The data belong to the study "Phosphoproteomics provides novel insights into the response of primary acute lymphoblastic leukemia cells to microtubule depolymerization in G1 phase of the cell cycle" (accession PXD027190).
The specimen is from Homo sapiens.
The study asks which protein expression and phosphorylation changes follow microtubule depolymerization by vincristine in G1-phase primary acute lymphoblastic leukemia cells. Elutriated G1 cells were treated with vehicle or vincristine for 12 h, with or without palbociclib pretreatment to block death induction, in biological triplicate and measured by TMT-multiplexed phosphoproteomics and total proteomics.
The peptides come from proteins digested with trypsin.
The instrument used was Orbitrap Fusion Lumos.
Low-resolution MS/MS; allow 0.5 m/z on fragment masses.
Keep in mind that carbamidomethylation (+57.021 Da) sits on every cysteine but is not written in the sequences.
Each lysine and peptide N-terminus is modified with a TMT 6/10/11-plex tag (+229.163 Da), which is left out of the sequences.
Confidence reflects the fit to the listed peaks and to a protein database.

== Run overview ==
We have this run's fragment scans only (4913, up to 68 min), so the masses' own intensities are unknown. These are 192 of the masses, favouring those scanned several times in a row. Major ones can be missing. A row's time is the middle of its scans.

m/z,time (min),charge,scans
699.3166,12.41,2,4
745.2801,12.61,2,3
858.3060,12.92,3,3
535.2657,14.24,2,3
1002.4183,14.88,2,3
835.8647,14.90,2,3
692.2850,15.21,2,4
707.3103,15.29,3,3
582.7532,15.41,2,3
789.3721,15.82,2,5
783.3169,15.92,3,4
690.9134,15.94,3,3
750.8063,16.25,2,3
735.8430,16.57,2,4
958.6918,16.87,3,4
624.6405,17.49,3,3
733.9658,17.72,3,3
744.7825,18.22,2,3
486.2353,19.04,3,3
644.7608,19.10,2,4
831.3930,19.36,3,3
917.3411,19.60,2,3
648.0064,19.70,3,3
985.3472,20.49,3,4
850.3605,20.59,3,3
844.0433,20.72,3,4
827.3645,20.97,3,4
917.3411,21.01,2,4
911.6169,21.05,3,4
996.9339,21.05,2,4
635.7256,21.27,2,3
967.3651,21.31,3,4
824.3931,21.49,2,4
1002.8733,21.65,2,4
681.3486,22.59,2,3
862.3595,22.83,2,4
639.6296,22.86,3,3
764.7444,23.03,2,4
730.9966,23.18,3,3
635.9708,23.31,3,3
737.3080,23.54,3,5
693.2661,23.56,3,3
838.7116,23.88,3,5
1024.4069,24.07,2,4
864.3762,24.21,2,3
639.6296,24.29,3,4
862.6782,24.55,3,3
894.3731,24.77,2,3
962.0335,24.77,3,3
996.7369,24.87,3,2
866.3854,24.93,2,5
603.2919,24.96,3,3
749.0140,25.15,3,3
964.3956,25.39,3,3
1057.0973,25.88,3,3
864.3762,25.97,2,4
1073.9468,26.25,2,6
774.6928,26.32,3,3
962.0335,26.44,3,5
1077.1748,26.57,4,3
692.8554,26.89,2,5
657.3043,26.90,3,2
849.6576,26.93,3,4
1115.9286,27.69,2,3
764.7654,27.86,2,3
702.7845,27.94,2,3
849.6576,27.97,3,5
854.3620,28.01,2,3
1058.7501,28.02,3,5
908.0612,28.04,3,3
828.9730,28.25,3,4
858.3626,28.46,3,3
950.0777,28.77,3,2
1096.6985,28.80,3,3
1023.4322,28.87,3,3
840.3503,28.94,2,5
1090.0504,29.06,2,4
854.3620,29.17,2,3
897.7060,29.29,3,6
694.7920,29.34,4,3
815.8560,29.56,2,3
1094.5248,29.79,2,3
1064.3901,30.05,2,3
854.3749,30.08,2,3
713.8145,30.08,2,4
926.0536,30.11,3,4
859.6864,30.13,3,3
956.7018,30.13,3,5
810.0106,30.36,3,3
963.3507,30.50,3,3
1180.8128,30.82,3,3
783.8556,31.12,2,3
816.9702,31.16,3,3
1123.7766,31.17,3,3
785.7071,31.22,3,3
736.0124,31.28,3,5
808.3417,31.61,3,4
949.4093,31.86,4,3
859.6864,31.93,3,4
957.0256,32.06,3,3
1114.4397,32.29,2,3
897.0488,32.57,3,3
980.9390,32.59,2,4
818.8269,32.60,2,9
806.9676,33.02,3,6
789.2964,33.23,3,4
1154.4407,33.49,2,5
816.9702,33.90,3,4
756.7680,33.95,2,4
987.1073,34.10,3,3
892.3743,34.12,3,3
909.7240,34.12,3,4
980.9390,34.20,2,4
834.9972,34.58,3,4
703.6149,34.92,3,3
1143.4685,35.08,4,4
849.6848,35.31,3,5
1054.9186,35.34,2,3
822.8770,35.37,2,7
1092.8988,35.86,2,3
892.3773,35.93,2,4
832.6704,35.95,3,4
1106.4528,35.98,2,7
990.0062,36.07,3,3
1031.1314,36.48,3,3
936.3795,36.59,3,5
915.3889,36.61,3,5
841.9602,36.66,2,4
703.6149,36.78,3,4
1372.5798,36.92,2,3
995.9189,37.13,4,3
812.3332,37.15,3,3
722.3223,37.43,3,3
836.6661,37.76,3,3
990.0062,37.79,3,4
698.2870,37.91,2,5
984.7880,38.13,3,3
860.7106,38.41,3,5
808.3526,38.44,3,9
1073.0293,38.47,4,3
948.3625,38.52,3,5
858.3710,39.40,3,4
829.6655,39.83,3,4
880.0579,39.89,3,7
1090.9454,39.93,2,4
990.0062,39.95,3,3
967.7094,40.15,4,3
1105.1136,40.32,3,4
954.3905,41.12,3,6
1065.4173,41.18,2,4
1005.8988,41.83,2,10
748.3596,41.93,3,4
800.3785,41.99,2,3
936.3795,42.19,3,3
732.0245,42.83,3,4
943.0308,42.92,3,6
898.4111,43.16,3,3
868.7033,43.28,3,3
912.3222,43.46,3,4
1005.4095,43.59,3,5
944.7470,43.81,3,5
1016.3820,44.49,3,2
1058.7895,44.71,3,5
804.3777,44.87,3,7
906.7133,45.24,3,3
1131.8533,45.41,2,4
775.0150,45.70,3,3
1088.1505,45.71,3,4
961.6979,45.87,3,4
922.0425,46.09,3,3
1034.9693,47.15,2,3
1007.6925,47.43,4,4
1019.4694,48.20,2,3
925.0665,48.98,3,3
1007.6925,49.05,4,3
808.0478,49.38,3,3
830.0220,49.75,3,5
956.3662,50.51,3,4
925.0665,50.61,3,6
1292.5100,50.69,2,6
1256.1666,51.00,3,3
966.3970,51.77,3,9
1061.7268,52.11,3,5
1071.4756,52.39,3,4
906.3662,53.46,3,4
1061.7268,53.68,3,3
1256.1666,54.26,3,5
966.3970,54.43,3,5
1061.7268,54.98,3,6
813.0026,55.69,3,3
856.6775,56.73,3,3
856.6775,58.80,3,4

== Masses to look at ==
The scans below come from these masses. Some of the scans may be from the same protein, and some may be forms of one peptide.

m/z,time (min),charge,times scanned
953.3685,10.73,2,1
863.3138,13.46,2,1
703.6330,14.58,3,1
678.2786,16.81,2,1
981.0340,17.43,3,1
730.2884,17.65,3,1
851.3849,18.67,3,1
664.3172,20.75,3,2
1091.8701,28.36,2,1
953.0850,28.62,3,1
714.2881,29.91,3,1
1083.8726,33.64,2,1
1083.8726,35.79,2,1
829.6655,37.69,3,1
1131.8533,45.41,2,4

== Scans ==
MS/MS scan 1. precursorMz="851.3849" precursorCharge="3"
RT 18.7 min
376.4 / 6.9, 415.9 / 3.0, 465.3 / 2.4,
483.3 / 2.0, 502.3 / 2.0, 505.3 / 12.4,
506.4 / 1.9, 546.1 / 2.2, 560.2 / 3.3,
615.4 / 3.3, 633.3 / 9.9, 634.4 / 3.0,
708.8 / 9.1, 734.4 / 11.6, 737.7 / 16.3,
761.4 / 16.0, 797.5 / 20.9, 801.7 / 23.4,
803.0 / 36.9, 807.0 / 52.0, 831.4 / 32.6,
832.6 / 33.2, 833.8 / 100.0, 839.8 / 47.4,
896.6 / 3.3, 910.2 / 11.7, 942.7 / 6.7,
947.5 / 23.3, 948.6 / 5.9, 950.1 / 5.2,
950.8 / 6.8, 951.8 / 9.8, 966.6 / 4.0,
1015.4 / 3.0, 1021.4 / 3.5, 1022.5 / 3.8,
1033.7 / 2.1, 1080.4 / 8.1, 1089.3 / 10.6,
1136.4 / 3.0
Plausible peptides: {"NSDSQSVSS[Phospho]NTDADTTQEK": "low, 40%", "NSDSQSVS[Phospho]SNTDADTTQEK": "very low, 35%", "NSDSQS[Phospho]VSSNTDADTTQEK": "very low, 10%", "NSDSQSVSSNT[Phospho]DADTTQEK": "very low, 5%"}
The doubt is over which residue is modified.
Source protein: Histone-lysine N-methyltransferase KMT5B (KMT5B, Q4FZB7)
Identified fragments for the leading candidate:
y12++: 803.0
b6-NH3: 831.4
b13++: 801.7
b7: 947.5
b5: 761.4
y2: 505.3
b15++: 910.2
y4: 734.4
b18++: 1089.3
b4 or y3: 633.3
b11++: 708.8
y1: 376.4
b7 isotope: 948.6
y7: 1021.4
y14++: 896.6
b17-H2O++: 1015.4
y2 isotope: 506.4

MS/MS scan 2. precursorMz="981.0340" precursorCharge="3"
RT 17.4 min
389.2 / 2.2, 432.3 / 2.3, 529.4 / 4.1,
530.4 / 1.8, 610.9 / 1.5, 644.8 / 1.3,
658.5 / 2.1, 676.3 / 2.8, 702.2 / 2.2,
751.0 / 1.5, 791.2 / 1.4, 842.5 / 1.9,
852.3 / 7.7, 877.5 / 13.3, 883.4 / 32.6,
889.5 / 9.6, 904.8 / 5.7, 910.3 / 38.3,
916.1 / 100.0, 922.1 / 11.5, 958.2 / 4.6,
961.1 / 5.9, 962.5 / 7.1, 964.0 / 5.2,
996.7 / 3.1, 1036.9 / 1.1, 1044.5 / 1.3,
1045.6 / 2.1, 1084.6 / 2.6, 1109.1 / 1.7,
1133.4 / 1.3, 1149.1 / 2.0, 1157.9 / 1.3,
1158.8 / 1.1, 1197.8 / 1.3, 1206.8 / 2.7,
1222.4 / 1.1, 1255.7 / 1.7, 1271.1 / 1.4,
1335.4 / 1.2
Plausible peptides: {"IADEGHPRNS[Phospho]NS[Phospho]NSDS[Phospho]DEDEQR": "low, 50%", "IADEGHPRNS[Phospho]NSNS[Phospho]DS[Phospho]DEDEQR": "very low, 30%", "IADEGHPRNS[Phospho]NS[Phospho]NS[Phospho]DSDEDEQR": "very low, 15%"}
The doubt is over which residue is modified.
Source protein: RNA polymerase-associated protein CTR9 homolog (CTR9, Q6PD62)
Identified fragments for the leading candidate:
b6: 852.3
y7: 958.2
b3: 529.4
y5: 676.3
b17-H3PO4++: 1084.6
y3: 432.3
b11-H3PO4++: 702.2
y16++: 1045.6
b4: 658.5
b3 isotope: 530.4

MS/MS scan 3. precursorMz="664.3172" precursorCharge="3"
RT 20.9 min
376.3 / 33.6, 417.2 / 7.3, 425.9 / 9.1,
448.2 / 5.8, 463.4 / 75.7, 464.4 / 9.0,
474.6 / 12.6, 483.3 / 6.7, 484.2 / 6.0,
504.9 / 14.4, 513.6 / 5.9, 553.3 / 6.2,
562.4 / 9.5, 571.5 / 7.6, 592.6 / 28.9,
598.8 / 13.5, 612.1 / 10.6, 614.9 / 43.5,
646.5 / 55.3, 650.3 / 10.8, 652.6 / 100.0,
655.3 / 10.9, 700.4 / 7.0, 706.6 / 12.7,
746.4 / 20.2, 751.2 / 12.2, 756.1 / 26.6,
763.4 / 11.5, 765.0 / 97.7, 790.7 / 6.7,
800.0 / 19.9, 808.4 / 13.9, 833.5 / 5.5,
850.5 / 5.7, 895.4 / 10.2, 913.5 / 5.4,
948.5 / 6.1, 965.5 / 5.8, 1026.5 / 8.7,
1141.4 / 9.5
Plausible peptides: {"SS[Phospho]PSTGSLDSGNESK": "medium, 80%", "S[Phospho]SPSTGSLDSGNESK": "very low, 10%"}
The doubt is over which residue is modified.
Source protein: Arf-GAP with coiled-coil, ANK repeat and PH domain-containing protein 2 (ACAP2, Q15057)
Identified fragments for the leading candidate:
b13++: 765.0
y2: 463.4
b10++: 614.9
y1: 376.3
y3: 592.6
b13-H2O++: 756.1
b8-H2O++: 504.9
b14++ or b6-H2O: 808.4
y4: 706.6
b5-H2O: 751.2
y5: 763.4
b4-H2O: 650.3
y10++: 612.1
b7-H2O: 895.4
b9-H2O++: 562.4
b9: 1141.4
y6++: 425.9
y2 isotope: 464.4
b8: 1026.5
b9++: 571.5
b12++: 700.4
a3: 553.3
y7-NH3: 948.5
b8++: 513.6
y7: 965.5
b7-H2O++: 448.2
y6: 850.5
y6-NH3: 833.5
b7: 913.5

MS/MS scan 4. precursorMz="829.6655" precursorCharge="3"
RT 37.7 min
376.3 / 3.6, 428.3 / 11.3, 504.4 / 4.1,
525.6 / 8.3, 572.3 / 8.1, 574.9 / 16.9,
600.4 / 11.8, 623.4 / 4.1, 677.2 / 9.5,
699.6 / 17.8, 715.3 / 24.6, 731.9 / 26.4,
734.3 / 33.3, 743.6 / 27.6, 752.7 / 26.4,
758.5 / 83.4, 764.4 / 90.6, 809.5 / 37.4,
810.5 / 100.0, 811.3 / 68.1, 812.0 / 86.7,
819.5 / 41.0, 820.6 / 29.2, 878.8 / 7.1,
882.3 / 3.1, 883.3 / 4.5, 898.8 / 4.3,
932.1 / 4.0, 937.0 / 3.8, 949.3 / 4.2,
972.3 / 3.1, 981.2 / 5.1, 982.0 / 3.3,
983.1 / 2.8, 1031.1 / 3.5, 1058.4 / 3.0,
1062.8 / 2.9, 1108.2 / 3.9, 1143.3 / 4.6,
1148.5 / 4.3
Plausible peptides: not identified

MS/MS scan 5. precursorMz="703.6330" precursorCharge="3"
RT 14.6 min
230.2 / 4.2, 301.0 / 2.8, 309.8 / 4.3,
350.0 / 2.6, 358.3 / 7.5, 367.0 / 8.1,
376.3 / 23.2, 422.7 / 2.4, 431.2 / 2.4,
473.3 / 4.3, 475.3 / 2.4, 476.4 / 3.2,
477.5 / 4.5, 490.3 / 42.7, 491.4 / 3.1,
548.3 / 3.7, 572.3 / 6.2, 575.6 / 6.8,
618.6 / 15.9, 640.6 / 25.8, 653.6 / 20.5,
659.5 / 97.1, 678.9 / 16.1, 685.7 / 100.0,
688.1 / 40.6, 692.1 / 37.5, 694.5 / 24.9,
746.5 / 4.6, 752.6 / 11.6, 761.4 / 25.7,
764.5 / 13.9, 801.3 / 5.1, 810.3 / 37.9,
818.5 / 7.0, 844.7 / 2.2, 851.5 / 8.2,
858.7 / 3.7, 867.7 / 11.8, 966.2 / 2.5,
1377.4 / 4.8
Plausible peptides: {"CASSESDS[Phospho]DENQNK": "fairly high, 95%"}
Source protein: RNA polymerase-associated protein CTR9 homolog (CTR9, Q6PD62)
Identified fragments:
y2: 490.3
b12++: 810.3
b10-H3PO4++: 640.6
b12-H3PO4++: 761.4
y1: 376.3
y3: 618.6
b5: 764.5
b13++: 867.7
b6: 851.5
y4++: 367.0
y1-H2O: 358.3
b13-H3PO4++: 818.5
y7++: 572.3
b12-H2O++: 801.3
b10: 1377.4
y3++: 309.8
y2-NH3: 473.3
b3: 548.3
y2 isotope: 491.4
y5++: 431.2

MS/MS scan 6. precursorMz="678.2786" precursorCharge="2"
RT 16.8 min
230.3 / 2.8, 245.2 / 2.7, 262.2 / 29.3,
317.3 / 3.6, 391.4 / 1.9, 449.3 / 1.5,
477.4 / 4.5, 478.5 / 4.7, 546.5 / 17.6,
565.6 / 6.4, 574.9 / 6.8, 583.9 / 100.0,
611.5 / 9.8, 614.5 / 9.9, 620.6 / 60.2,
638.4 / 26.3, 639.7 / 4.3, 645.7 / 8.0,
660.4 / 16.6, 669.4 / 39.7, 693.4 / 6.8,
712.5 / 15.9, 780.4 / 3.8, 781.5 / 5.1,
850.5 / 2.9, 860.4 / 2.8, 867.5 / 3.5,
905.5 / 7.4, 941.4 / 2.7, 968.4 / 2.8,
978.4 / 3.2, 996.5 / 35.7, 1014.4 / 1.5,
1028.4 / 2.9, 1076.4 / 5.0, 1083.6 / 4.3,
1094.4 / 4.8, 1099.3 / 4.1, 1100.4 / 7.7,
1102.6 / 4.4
Plausible peptides: {"SCS[Phospho]FSSESR": "high, 98%"}
Source protein: DENN domain-containing protein 4C (DENND4C, Q5VZ89)
Identified fragments:
parent-H2O++: 669.4
b7-H3PO4: 996.5
y2: 262.2
b3-H3PO4: 546.5
y6: 712.5
b4-H3PO4: 693.4
y5: 565.6
y7-H3PO4: 781.5
b7-H2O: 1076.4
b7: 1094.4
y4: 478.5
b2: 477.4
b8-H3PO4: 1083.6
b5-H3PO4: 780.4
b1: 317.3
b6-H3PO4: 867.5
a5: 850.5
b5-H2O: 860.4
y2-NH3: 245.2
y8-H3PO4: 941.4
a2: 449.3

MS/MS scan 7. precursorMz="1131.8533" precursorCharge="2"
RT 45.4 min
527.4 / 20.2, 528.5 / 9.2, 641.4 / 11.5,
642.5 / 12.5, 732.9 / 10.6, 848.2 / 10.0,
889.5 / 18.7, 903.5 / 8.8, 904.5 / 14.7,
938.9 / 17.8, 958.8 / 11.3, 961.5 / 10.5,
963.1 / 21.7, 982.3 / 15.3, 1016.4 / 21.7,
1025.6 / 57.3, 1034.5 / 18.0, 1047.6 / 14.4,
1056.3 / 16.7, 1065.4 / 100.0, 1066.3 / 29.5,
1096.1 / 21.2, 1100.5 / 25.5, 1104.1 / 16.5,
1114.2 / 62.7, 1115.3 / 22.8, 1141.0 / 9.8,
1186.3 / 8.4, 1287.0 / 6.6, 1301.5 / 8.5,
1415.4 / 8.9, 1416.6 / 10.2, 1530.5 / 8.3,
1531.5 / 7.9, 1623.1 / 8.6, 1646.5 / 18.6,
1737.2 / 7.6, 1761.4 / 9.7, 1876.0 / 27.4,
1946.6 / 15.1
Plausible peptides: {"SPLNDM[Oxidation]S[Phospho]DDDDDDDSS[Phospho]D": "low, 55%", "SPLNDM[Oxidation]S[Phospho]DDDDDDDS[Phospho]SD": "very low, 35%"}
The doubt is over which residue is modified.
Source protein: Pleckstrin homology domain-containing family F member 2 (PLEKHF2, Q9H8W4)
Identified fragments for the leading candidate:
y8: 963.1
b3: 527.4
y16: 1946.6
b4: 641.4
y7: 848.2
b3 isotope: 528.5
b10: 1415.4
b6: 903.5
b11: 1530.5
b11 isotope: 1531.5

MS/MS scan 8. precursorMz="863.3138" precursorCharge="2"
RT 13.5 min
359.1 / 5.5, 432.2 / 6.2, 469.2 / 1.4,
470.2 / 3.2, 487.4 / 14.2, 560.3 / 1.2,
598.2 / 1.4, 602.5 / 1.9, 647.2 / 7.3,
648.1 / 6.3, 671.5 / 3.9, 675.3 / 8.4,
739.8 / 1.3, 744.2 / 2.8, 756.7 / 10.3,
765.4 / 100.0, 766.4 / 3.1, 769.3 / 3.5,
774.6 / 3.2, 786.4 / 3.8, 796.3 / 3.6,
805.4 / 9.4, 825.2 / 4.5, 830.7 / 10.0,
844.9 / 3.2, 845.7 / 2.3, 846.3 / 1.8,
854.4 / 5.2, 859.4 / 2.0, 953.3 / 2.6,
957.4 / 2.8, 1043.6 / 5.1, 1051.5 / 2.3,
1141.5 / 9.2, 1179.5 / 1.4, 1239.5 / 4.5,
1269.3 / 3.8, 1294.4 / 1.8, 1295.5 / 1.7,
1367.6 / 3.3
Plausible peptides: {"SDQDS[Phospho]DS[Phospho]DQPSR": "high, 99%"}
Source protein: RNA polymerase-associated protein CTR9 homolog (CTR9, Q6PD62)
Identified fragments:
y4: 487.4
b8-H3PO4: 1141.5
b4: 675.3
a4: 647.2
b2: 432.2
y3: 359.1
parent-H2O++: 854.4
b8: 1239.5
b5-NH3: 825.2
y6-H3PO4: 671.5
y7-H3PO4: 786.4
b9-H3PO4: 1269.3
y6: 769.3
b9: 1367.6
y4-NH3: 470.2
b5-H3PO4: 744.2
b6: 957.4
y8-H3PO4: 953.3
y8: 1051.5
b6-H3PO4: 859.4
b3: 560.3

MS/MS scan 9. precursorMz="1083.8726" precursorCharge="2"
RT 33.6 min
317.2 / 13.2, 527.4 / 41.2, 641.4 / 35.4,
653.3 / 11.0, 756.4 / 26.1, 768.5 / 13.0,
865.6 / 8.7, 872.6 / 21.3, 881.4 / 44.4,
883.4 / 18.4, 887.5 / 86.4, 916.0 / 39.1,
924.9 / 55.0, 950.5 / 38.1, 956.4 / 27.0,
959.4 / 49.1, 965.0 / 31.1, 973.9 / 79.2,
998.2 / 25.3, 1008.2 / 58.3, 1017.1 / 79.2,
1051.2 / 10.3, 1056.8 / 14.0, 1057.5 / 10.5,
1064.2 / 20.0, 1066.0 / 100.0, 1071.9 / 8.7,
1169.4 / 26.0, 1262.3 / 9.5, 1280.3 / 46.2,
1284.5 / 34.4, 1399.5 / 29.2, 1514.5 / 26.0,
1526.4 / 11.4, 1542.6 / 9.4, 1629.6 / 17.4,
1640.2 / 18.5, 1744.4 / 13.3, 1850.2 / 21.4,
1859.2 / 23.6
Plausible peptides: {"SPLNDMS[Phospho]DDDDDDDSSD": "high, 99%"}
Source protein: Pleckstrin homology domain-containing family F member 2 (PLEKHF2, Q9H8W4)
Identified fragments:
b6: 887.5
y11: 1280.3
b3: 527.4
b4: 641.4
b9: 1284.5
b10: 1399.5
b7-H3PO4: 956.4
b5: 756.4
b8: 1169.4
b11: 1514.5
y9: 998.2
y14: 1640.2
y8: 883.4
b12: 1629.6
b1: 317.2
y13: 1526.4
y6: 653.3
y11-H2O: 1262.3

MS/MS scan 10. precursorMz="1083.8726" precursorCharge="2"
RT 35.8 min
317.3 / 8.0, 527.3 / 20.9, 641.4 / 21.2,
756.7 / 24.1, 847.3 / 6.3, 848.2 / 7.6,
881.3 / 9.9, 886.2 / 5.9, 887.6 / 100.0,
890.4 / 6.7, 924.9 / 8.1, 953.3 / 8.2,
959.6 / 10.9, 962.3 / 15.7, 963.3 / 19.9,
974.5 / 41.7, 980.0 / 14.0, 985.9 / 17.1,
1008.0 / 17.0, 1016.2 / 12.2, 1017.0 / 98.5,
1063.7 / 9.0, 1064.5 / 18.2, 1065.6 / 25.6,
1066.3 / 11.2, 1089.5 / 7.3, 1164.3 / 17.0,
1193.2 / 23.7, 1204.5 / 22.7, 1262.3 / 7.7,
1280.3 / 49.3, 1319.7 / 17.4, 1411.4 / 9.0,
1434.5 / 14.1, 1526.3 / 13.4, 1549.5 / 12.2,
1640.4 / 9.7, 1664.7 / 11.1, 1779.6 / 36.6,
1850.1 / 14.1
Same precursor as scan 9, but 2 min later. A modification may sit on another residue here, which would move the fragments between the two sites. Recurring here: scan 9's b1, b3, b4, b6, y11, y13 and y14.
Plausible peptides: {"SPLNDMSDDDDDDDS[Phospho]SD": "medium, 65%", "SPLNDMSDDDDDDDSS[Phospho]D": "very low, 30%"}
The doubt is over which residue is modified.
Source protein: Pleckstrin homology domain-containing family F member 2 (PLEKHF2, Q9H8W4)
Identified fragments for the leading candidate:
b6: 887.6
y11: 1280.3
b7: 974.5
b14: 1779.6
y10: 1193.2
b9: 1204.5
b4: 641.4
b3: 527.3
y8: 963.3
b10: 1319.7
b11: 1434.5
y13: 1526.3
b12: 1549.5
b13: 1664.7
y14: 1640.4
y12: 1411.4
b1: 317.3
y11-H2O: 1262.3
y7: 848.2
b8: 1089.5

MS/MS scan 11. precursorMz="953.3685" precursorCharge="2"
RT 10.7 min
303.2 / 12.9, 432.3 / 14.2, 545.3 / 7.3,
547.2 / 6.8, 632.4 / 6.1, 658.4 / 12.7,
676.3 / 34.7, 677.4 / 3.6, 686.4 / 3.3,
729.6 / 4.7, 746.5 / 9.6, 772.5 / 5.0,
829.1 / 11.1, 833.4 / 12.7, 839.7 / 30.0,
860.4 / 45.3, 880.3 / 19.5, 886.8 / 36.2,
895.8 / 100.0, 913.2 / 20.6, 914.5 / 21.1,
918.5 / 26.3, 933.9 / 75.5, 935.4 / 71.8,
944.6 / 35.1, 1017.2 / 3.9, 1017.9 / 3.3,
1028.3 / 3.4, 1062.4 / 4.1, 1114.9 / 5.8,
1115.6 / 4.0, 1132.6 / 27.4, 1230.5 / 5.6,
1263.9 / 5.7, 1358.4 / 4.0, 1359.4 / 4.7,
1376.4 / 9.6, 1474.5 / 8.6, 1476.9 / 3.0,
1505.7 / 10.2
Plausible peptides: {"NSNSNSDS[Phospho]DEDEQR": "low, 55%", "NSNSNS[Phospho]DSDEDEQR": "low, 40%"}
The doubt is over which residue is modified.
Source protein: RNA polymerase-associated protein CTR9 homolog (CTR9, Q6PD62)
Identified fragments for the leading candidate:
y7-H3PO4: 860.4
parent-H2O++: 944.6
y5: 676.3
b9-H3PO4: 1132.6
y3: 432.3
y2: 303.2
y5-H2O: 658.4
b6: 833.4
b12-H3PO4: 1505.7
b5: 746.5
b11-H3PO4: 1376.4
b11: 1474.5
b3: 545.3
y4: 547.2
b4: 632.4
b9: 1230.5
b10: 1359.4
y9-H3PO4: 1062.4
b8: 1115.6
y5 isotope: 677.4

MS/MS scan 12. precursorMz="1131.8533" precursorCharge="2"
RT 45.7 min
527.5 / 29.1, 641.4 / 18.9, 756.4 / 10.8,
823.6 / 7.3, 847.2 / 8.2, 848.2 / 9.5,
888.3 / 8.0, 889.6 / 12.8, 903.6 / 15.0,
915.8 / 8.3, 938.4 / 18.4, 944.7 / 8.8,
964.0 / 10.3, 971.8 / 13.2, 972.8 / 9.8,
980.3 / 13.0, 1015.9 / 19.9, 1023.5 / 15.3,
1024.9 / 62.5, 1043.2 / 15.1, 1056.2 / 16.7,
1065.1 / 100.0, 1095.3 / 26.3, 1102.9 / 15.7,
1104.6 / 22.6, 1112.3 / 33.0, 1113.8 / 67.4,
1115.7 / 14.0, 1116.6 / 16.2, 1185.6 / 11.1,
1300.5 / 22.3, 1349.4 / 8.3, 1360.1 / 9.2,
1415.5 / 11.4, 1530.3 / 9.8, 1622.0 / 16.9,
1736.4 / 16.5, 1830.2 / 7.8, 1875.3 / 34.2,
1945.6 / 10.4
Against scan 9, the neutral mass is about 95.96 Da heavier. Recurring here: scan 9's b3, b4 and b5. Shifted by that mass: that scan's y14 to 1736.4.
Plausible peptides: {"SPLNDM[Oxidation]S[Phospho]DDDDDDDSS[Phospho]D": "low, 55%", "SPLNDM[Oxidation]S[Phospho]DDDDDDDS[Phospho]SD": "low, 40%"}
The doubt is over which residue is modified.
Source protein: Pleckstrin homology domain-containing family F member 2 (PLEKHF2, Q9H8W4)
Identified fragments for the leading candidate:
b3: 527.5
y10-H3PO4: 1095.3
b9: 1300.5
b4: 641.4
y14: 1736.4
b6: 903.6
y9-H3PO4: 980.3
b10: 1415.5
b8: 1185.6
b5: 756.4
b15-NH3: 1945.6
y7: 848.2
y11: 1360.1
b12++: 823.6

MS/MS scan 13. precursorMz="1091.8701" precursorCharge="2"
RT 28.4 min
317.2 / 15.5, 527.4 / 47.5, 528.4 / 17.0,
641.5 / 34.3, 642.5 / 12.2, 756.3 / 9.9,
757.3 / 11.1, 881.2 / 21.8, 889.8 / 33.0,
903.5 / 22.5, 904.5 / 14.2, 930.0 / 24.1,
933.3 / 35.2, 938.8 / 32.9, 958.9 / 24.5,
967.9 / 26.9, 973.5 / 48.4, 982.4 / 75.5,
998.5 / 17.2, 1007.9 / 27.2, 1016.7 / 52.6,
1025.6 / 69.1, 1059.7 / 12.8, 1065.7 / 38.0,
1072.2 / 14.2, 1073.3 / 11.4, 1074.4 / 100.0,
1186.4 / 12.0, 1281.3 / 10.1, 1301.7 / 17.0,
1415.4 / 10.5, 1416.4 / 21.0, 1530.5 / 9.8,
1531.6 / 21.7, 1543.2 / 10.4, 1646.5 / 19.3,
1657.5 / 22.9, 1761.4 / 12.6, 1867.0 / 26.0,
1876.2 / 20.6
Against scan 9, this peptide measures about 16.00 Da heavier. Recurring here: scan 9's b1, b3, b4, b5 and y9. Shifted by that mass: that scan's b6 to 903.5, b11 to 1530.5.
Plausible peptides: {"SPLNDM[Oxidation]S[Phospho]DDDDDDDSSD": "fairly high, 90%"}
Source protein: Pleckstrin homology domain-containing family F member 2 (PLEKHF2, Q9H8W4)
Identified fragments:
b3: 527.4
b4: 641.5
b6: 903.5
y9: 998.5
b3 isotope: 528.4
b1: 317.2
b6 isotope: 904.5
b4 isotope: 642.5
b5: 756.3
b11: 1530.5

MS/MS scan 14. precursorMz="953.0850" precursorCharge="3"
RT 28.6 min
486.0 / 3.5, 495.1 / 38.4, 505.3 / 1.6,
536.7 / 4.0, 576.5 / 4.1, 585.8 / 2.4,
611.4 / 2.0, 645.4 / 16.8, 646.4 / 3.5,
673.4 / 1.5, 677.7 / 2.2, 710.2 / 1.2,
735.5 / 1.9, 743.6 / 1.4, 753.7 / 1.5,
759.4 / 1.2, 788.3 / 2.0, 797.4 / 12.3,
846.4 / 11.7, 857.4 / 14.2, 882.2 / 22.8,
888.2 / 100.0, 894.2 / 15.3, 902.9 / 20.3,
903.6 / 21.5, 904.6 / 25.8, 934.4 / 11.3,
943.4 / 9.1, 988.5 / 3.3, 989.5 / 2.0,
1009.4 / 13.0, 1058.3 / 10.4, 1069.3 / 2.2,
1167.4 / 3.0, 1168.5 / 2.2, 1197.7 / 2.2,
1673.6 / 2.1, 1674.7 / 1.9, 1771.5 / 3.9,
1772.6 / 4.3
Plausible peptides: {"GCES[Phospho]PDPDSSYALT[Phospho]PRTEEK": "high, 98%"}
Source protein: Isoform 5 of Myocyte-specific enhancer factor 2C (MEF2C, Q06413-5)
Identified fragments:
y6++: 495.1
y13++: 903.6
y14-H3PO4++: 902.9
b4-H3PO4: 645.4
b6-H3PO4: 857.4
y15++ or y16-H3PO4++: 1009.4
y12-H3PO4++: 797.4
y12++: 846.4
y16++: 1058.3
y14-NH3++ or y14-H2O++: 943.4
b3: 576.5
y7-H3PO4++: 536.7
b4-H3PO4 isotope: 646.4
y6: 988.5
b8: 1167.4
y7++: 585.8
y9++: 677.7
b8 isotope: 1168.5
b8-H3PO4: 1069.3
y6 isotope: 989.5
y2: 505.3

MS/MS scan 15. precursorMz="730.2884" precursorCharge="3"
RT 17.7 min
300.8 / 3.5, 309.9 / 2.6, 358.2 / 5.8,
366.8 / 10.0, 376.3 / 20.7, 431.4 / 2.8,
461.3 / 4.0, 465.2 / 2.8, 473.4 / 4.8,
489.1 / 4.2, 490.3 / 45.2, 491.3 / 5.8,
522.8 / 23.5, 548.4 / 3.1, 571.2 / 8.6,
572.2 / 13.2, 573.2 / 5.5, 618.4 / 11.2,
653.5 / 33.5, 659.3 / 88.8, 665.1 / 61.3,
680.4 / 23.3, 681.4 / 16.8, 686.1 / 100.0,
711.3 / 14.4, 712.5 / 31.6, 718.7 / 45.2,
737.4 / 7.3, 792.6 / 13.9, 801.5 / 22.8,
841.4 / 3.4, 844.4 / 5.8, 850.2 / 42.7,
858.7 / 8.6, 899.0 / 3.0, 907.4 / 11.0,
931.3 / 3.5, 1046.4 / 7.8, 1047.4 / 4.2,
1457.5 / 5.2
Plausible peptides: {"CASS[Phospho]ESDS[Phospho]DENQNK": "low, 50%", "CASSES[Phospho]DS[Phospho]DENQNK": "very low, 25%", "CAS[Phospho]SESDS[Phospho]DENQNK": "very low, 20%"}
The doubt is over which residue is modified.
Source protein: RNA polymerase-associated protein CTR9 homolog (CTR9, Q6PD62)
Identified fragments for the leading candidate:
b9++: 665.1
y2: 490.3
b12++: 850.2
b10-H3PO4++: 680.4
b12-H3PO4++: 801.5
y1: 376.3
y7++: 572.2
y3: 618.4
b13++: 907.4
y4++: 366.8
b13-H3PO4++: 858.7
b7: 1046.4
b11-H3PO4++: 737.4
b5: 844.4
y2 isotope: 491.3
b10: 1457.5
y2-NH3: 473.4
b7 isotope: 1047.4
b2: 461.3
b6: 931.3
b12-H2O++: 841.4
b3: 548.4
y5++: 431.4
y3++: 309.9

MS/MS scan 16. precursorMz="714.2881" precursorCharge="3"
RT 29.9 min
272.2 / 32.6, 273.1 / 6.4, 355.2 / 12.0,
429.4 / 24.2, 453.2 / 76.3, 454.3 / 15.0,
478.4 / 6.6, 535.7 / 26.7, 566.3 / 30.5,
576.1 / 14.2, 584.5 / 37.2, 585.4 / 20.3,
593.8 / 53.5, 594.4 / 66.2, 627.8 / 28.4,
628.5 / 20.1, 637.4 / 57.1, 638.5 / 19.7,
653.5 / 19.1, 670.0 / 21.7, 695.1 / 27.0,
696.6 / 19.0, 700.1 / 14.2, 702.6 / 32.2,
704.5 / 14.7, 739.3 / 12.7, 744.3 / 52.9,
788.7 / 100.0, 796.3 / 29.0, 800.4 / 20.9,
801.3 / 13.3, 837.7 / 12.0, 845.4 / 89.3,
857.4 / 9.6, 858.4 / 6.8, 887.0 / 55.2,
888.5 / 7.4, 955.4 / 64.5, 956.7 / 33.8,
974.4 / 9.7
Plausible peptides: {"GCES[Phospho]PDPDSSYALT[Phospho]PR": "high, 99%"}
Source protein: Isoform 5 of Myocyte-specific enhancer factor 2C (MEF2C, Q06413-5)
Identified fragments:
b12++: 788.7
y3: 453.2
b6: 955.4
y5: 637.4
y10++: 593.8
b8++: 584.5
y2: 272.2
y4: 566.3
b9++: 627.8
b6-H3PO4++ or b2-H2O: 429.4
y6: 800.4
y5 isotope: 638.5
y3 isotope: 454.3
y12++: 700.1
y6 isotope: 801.3
b12-H3PO4++: 739.3
y3-H3PO4: 355.2
y8: 974.4
b6-H3PO4: 857.4
b6-H3PO4 isotope: 858.4
b6++: 478.4

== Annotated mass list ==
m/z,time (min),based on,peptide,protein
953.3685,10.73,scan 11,NSNSNSDS[Phospho]DEDEQR (site uncertain),CTR9
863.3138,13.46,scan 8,SDQDS[Phospho]DS[Phospho]DQPSR,CTR9
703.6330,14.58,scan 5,CASSESDS[Phospho]DENQNK,CTR9
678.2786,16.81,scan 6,SCS[Phospho]FSSESR,DENND4C
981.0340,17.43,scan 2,IADEGHPRNS[Phospho]NS[Phospho]NSDS[Phospho]DEDEQR (site uncertain),CTR9
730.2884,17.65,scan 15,CASS[Phospho]ESDS[Phospho]DENQNK (site uncertain),CTR9
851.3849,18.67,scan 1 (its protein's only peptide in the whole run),NSDSQSVSS[Phospho]NTDADTTQEK (site uncertain),KMT5B (rests on one peptide)
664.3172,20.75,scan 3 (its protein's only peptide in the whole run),SS[Phospho]PSTGSLDSGNESK (site uncertain),ACAP2 (rests on one peptide)
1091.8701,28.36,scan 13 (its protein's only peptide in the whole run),SPLNDM[Oxidation]S[Phospho]DDDDDDDSSD,PLEKHF2 (rests on one peptide)
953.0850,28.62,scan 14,GCES[Phospho]PDPDSSYALT[Phospho]PRTEEK,MEF2C
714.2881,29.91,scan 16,GCES[Phospho]PDPDSSYALT[Phospho]PR,MEF2C
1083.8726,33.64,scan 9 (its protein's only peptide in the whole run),SPLNDMS[Phospho]DDDDDDDSSD,PLEKHF2 (rests on one peptide)
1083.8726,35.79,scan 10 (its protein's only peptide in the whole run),SPLNDMSDDDDDDDS[Phospho]SD (site uncertain),PLEKHF2 (rests on one peptide)
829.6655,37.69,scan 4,unknown,-
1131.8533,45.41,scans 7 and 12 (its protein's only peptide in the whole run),SPLNDM[Oxidation]S[Phospho]DDDDDDDSS[Phospho]D (site uncertain),PLEKHF2 (rests on one peptide)

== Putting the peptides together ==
- Scans 2, 5, 8, 11 and 15: 4 peptides of RNA polymerase-associated protein CTR9 homolog (CTR9, Q6PD62). These scans cover residues 1028-1049, 1052-1065 and 1081-1092 of its 1173 residues.
- Scans 14 and 16: 2 peptides of Isoform 5 of Myocyte-specific enhancer factor 2C (MEF2C, Q06413-5). These scans cover residues 115-134 of its 483 residues.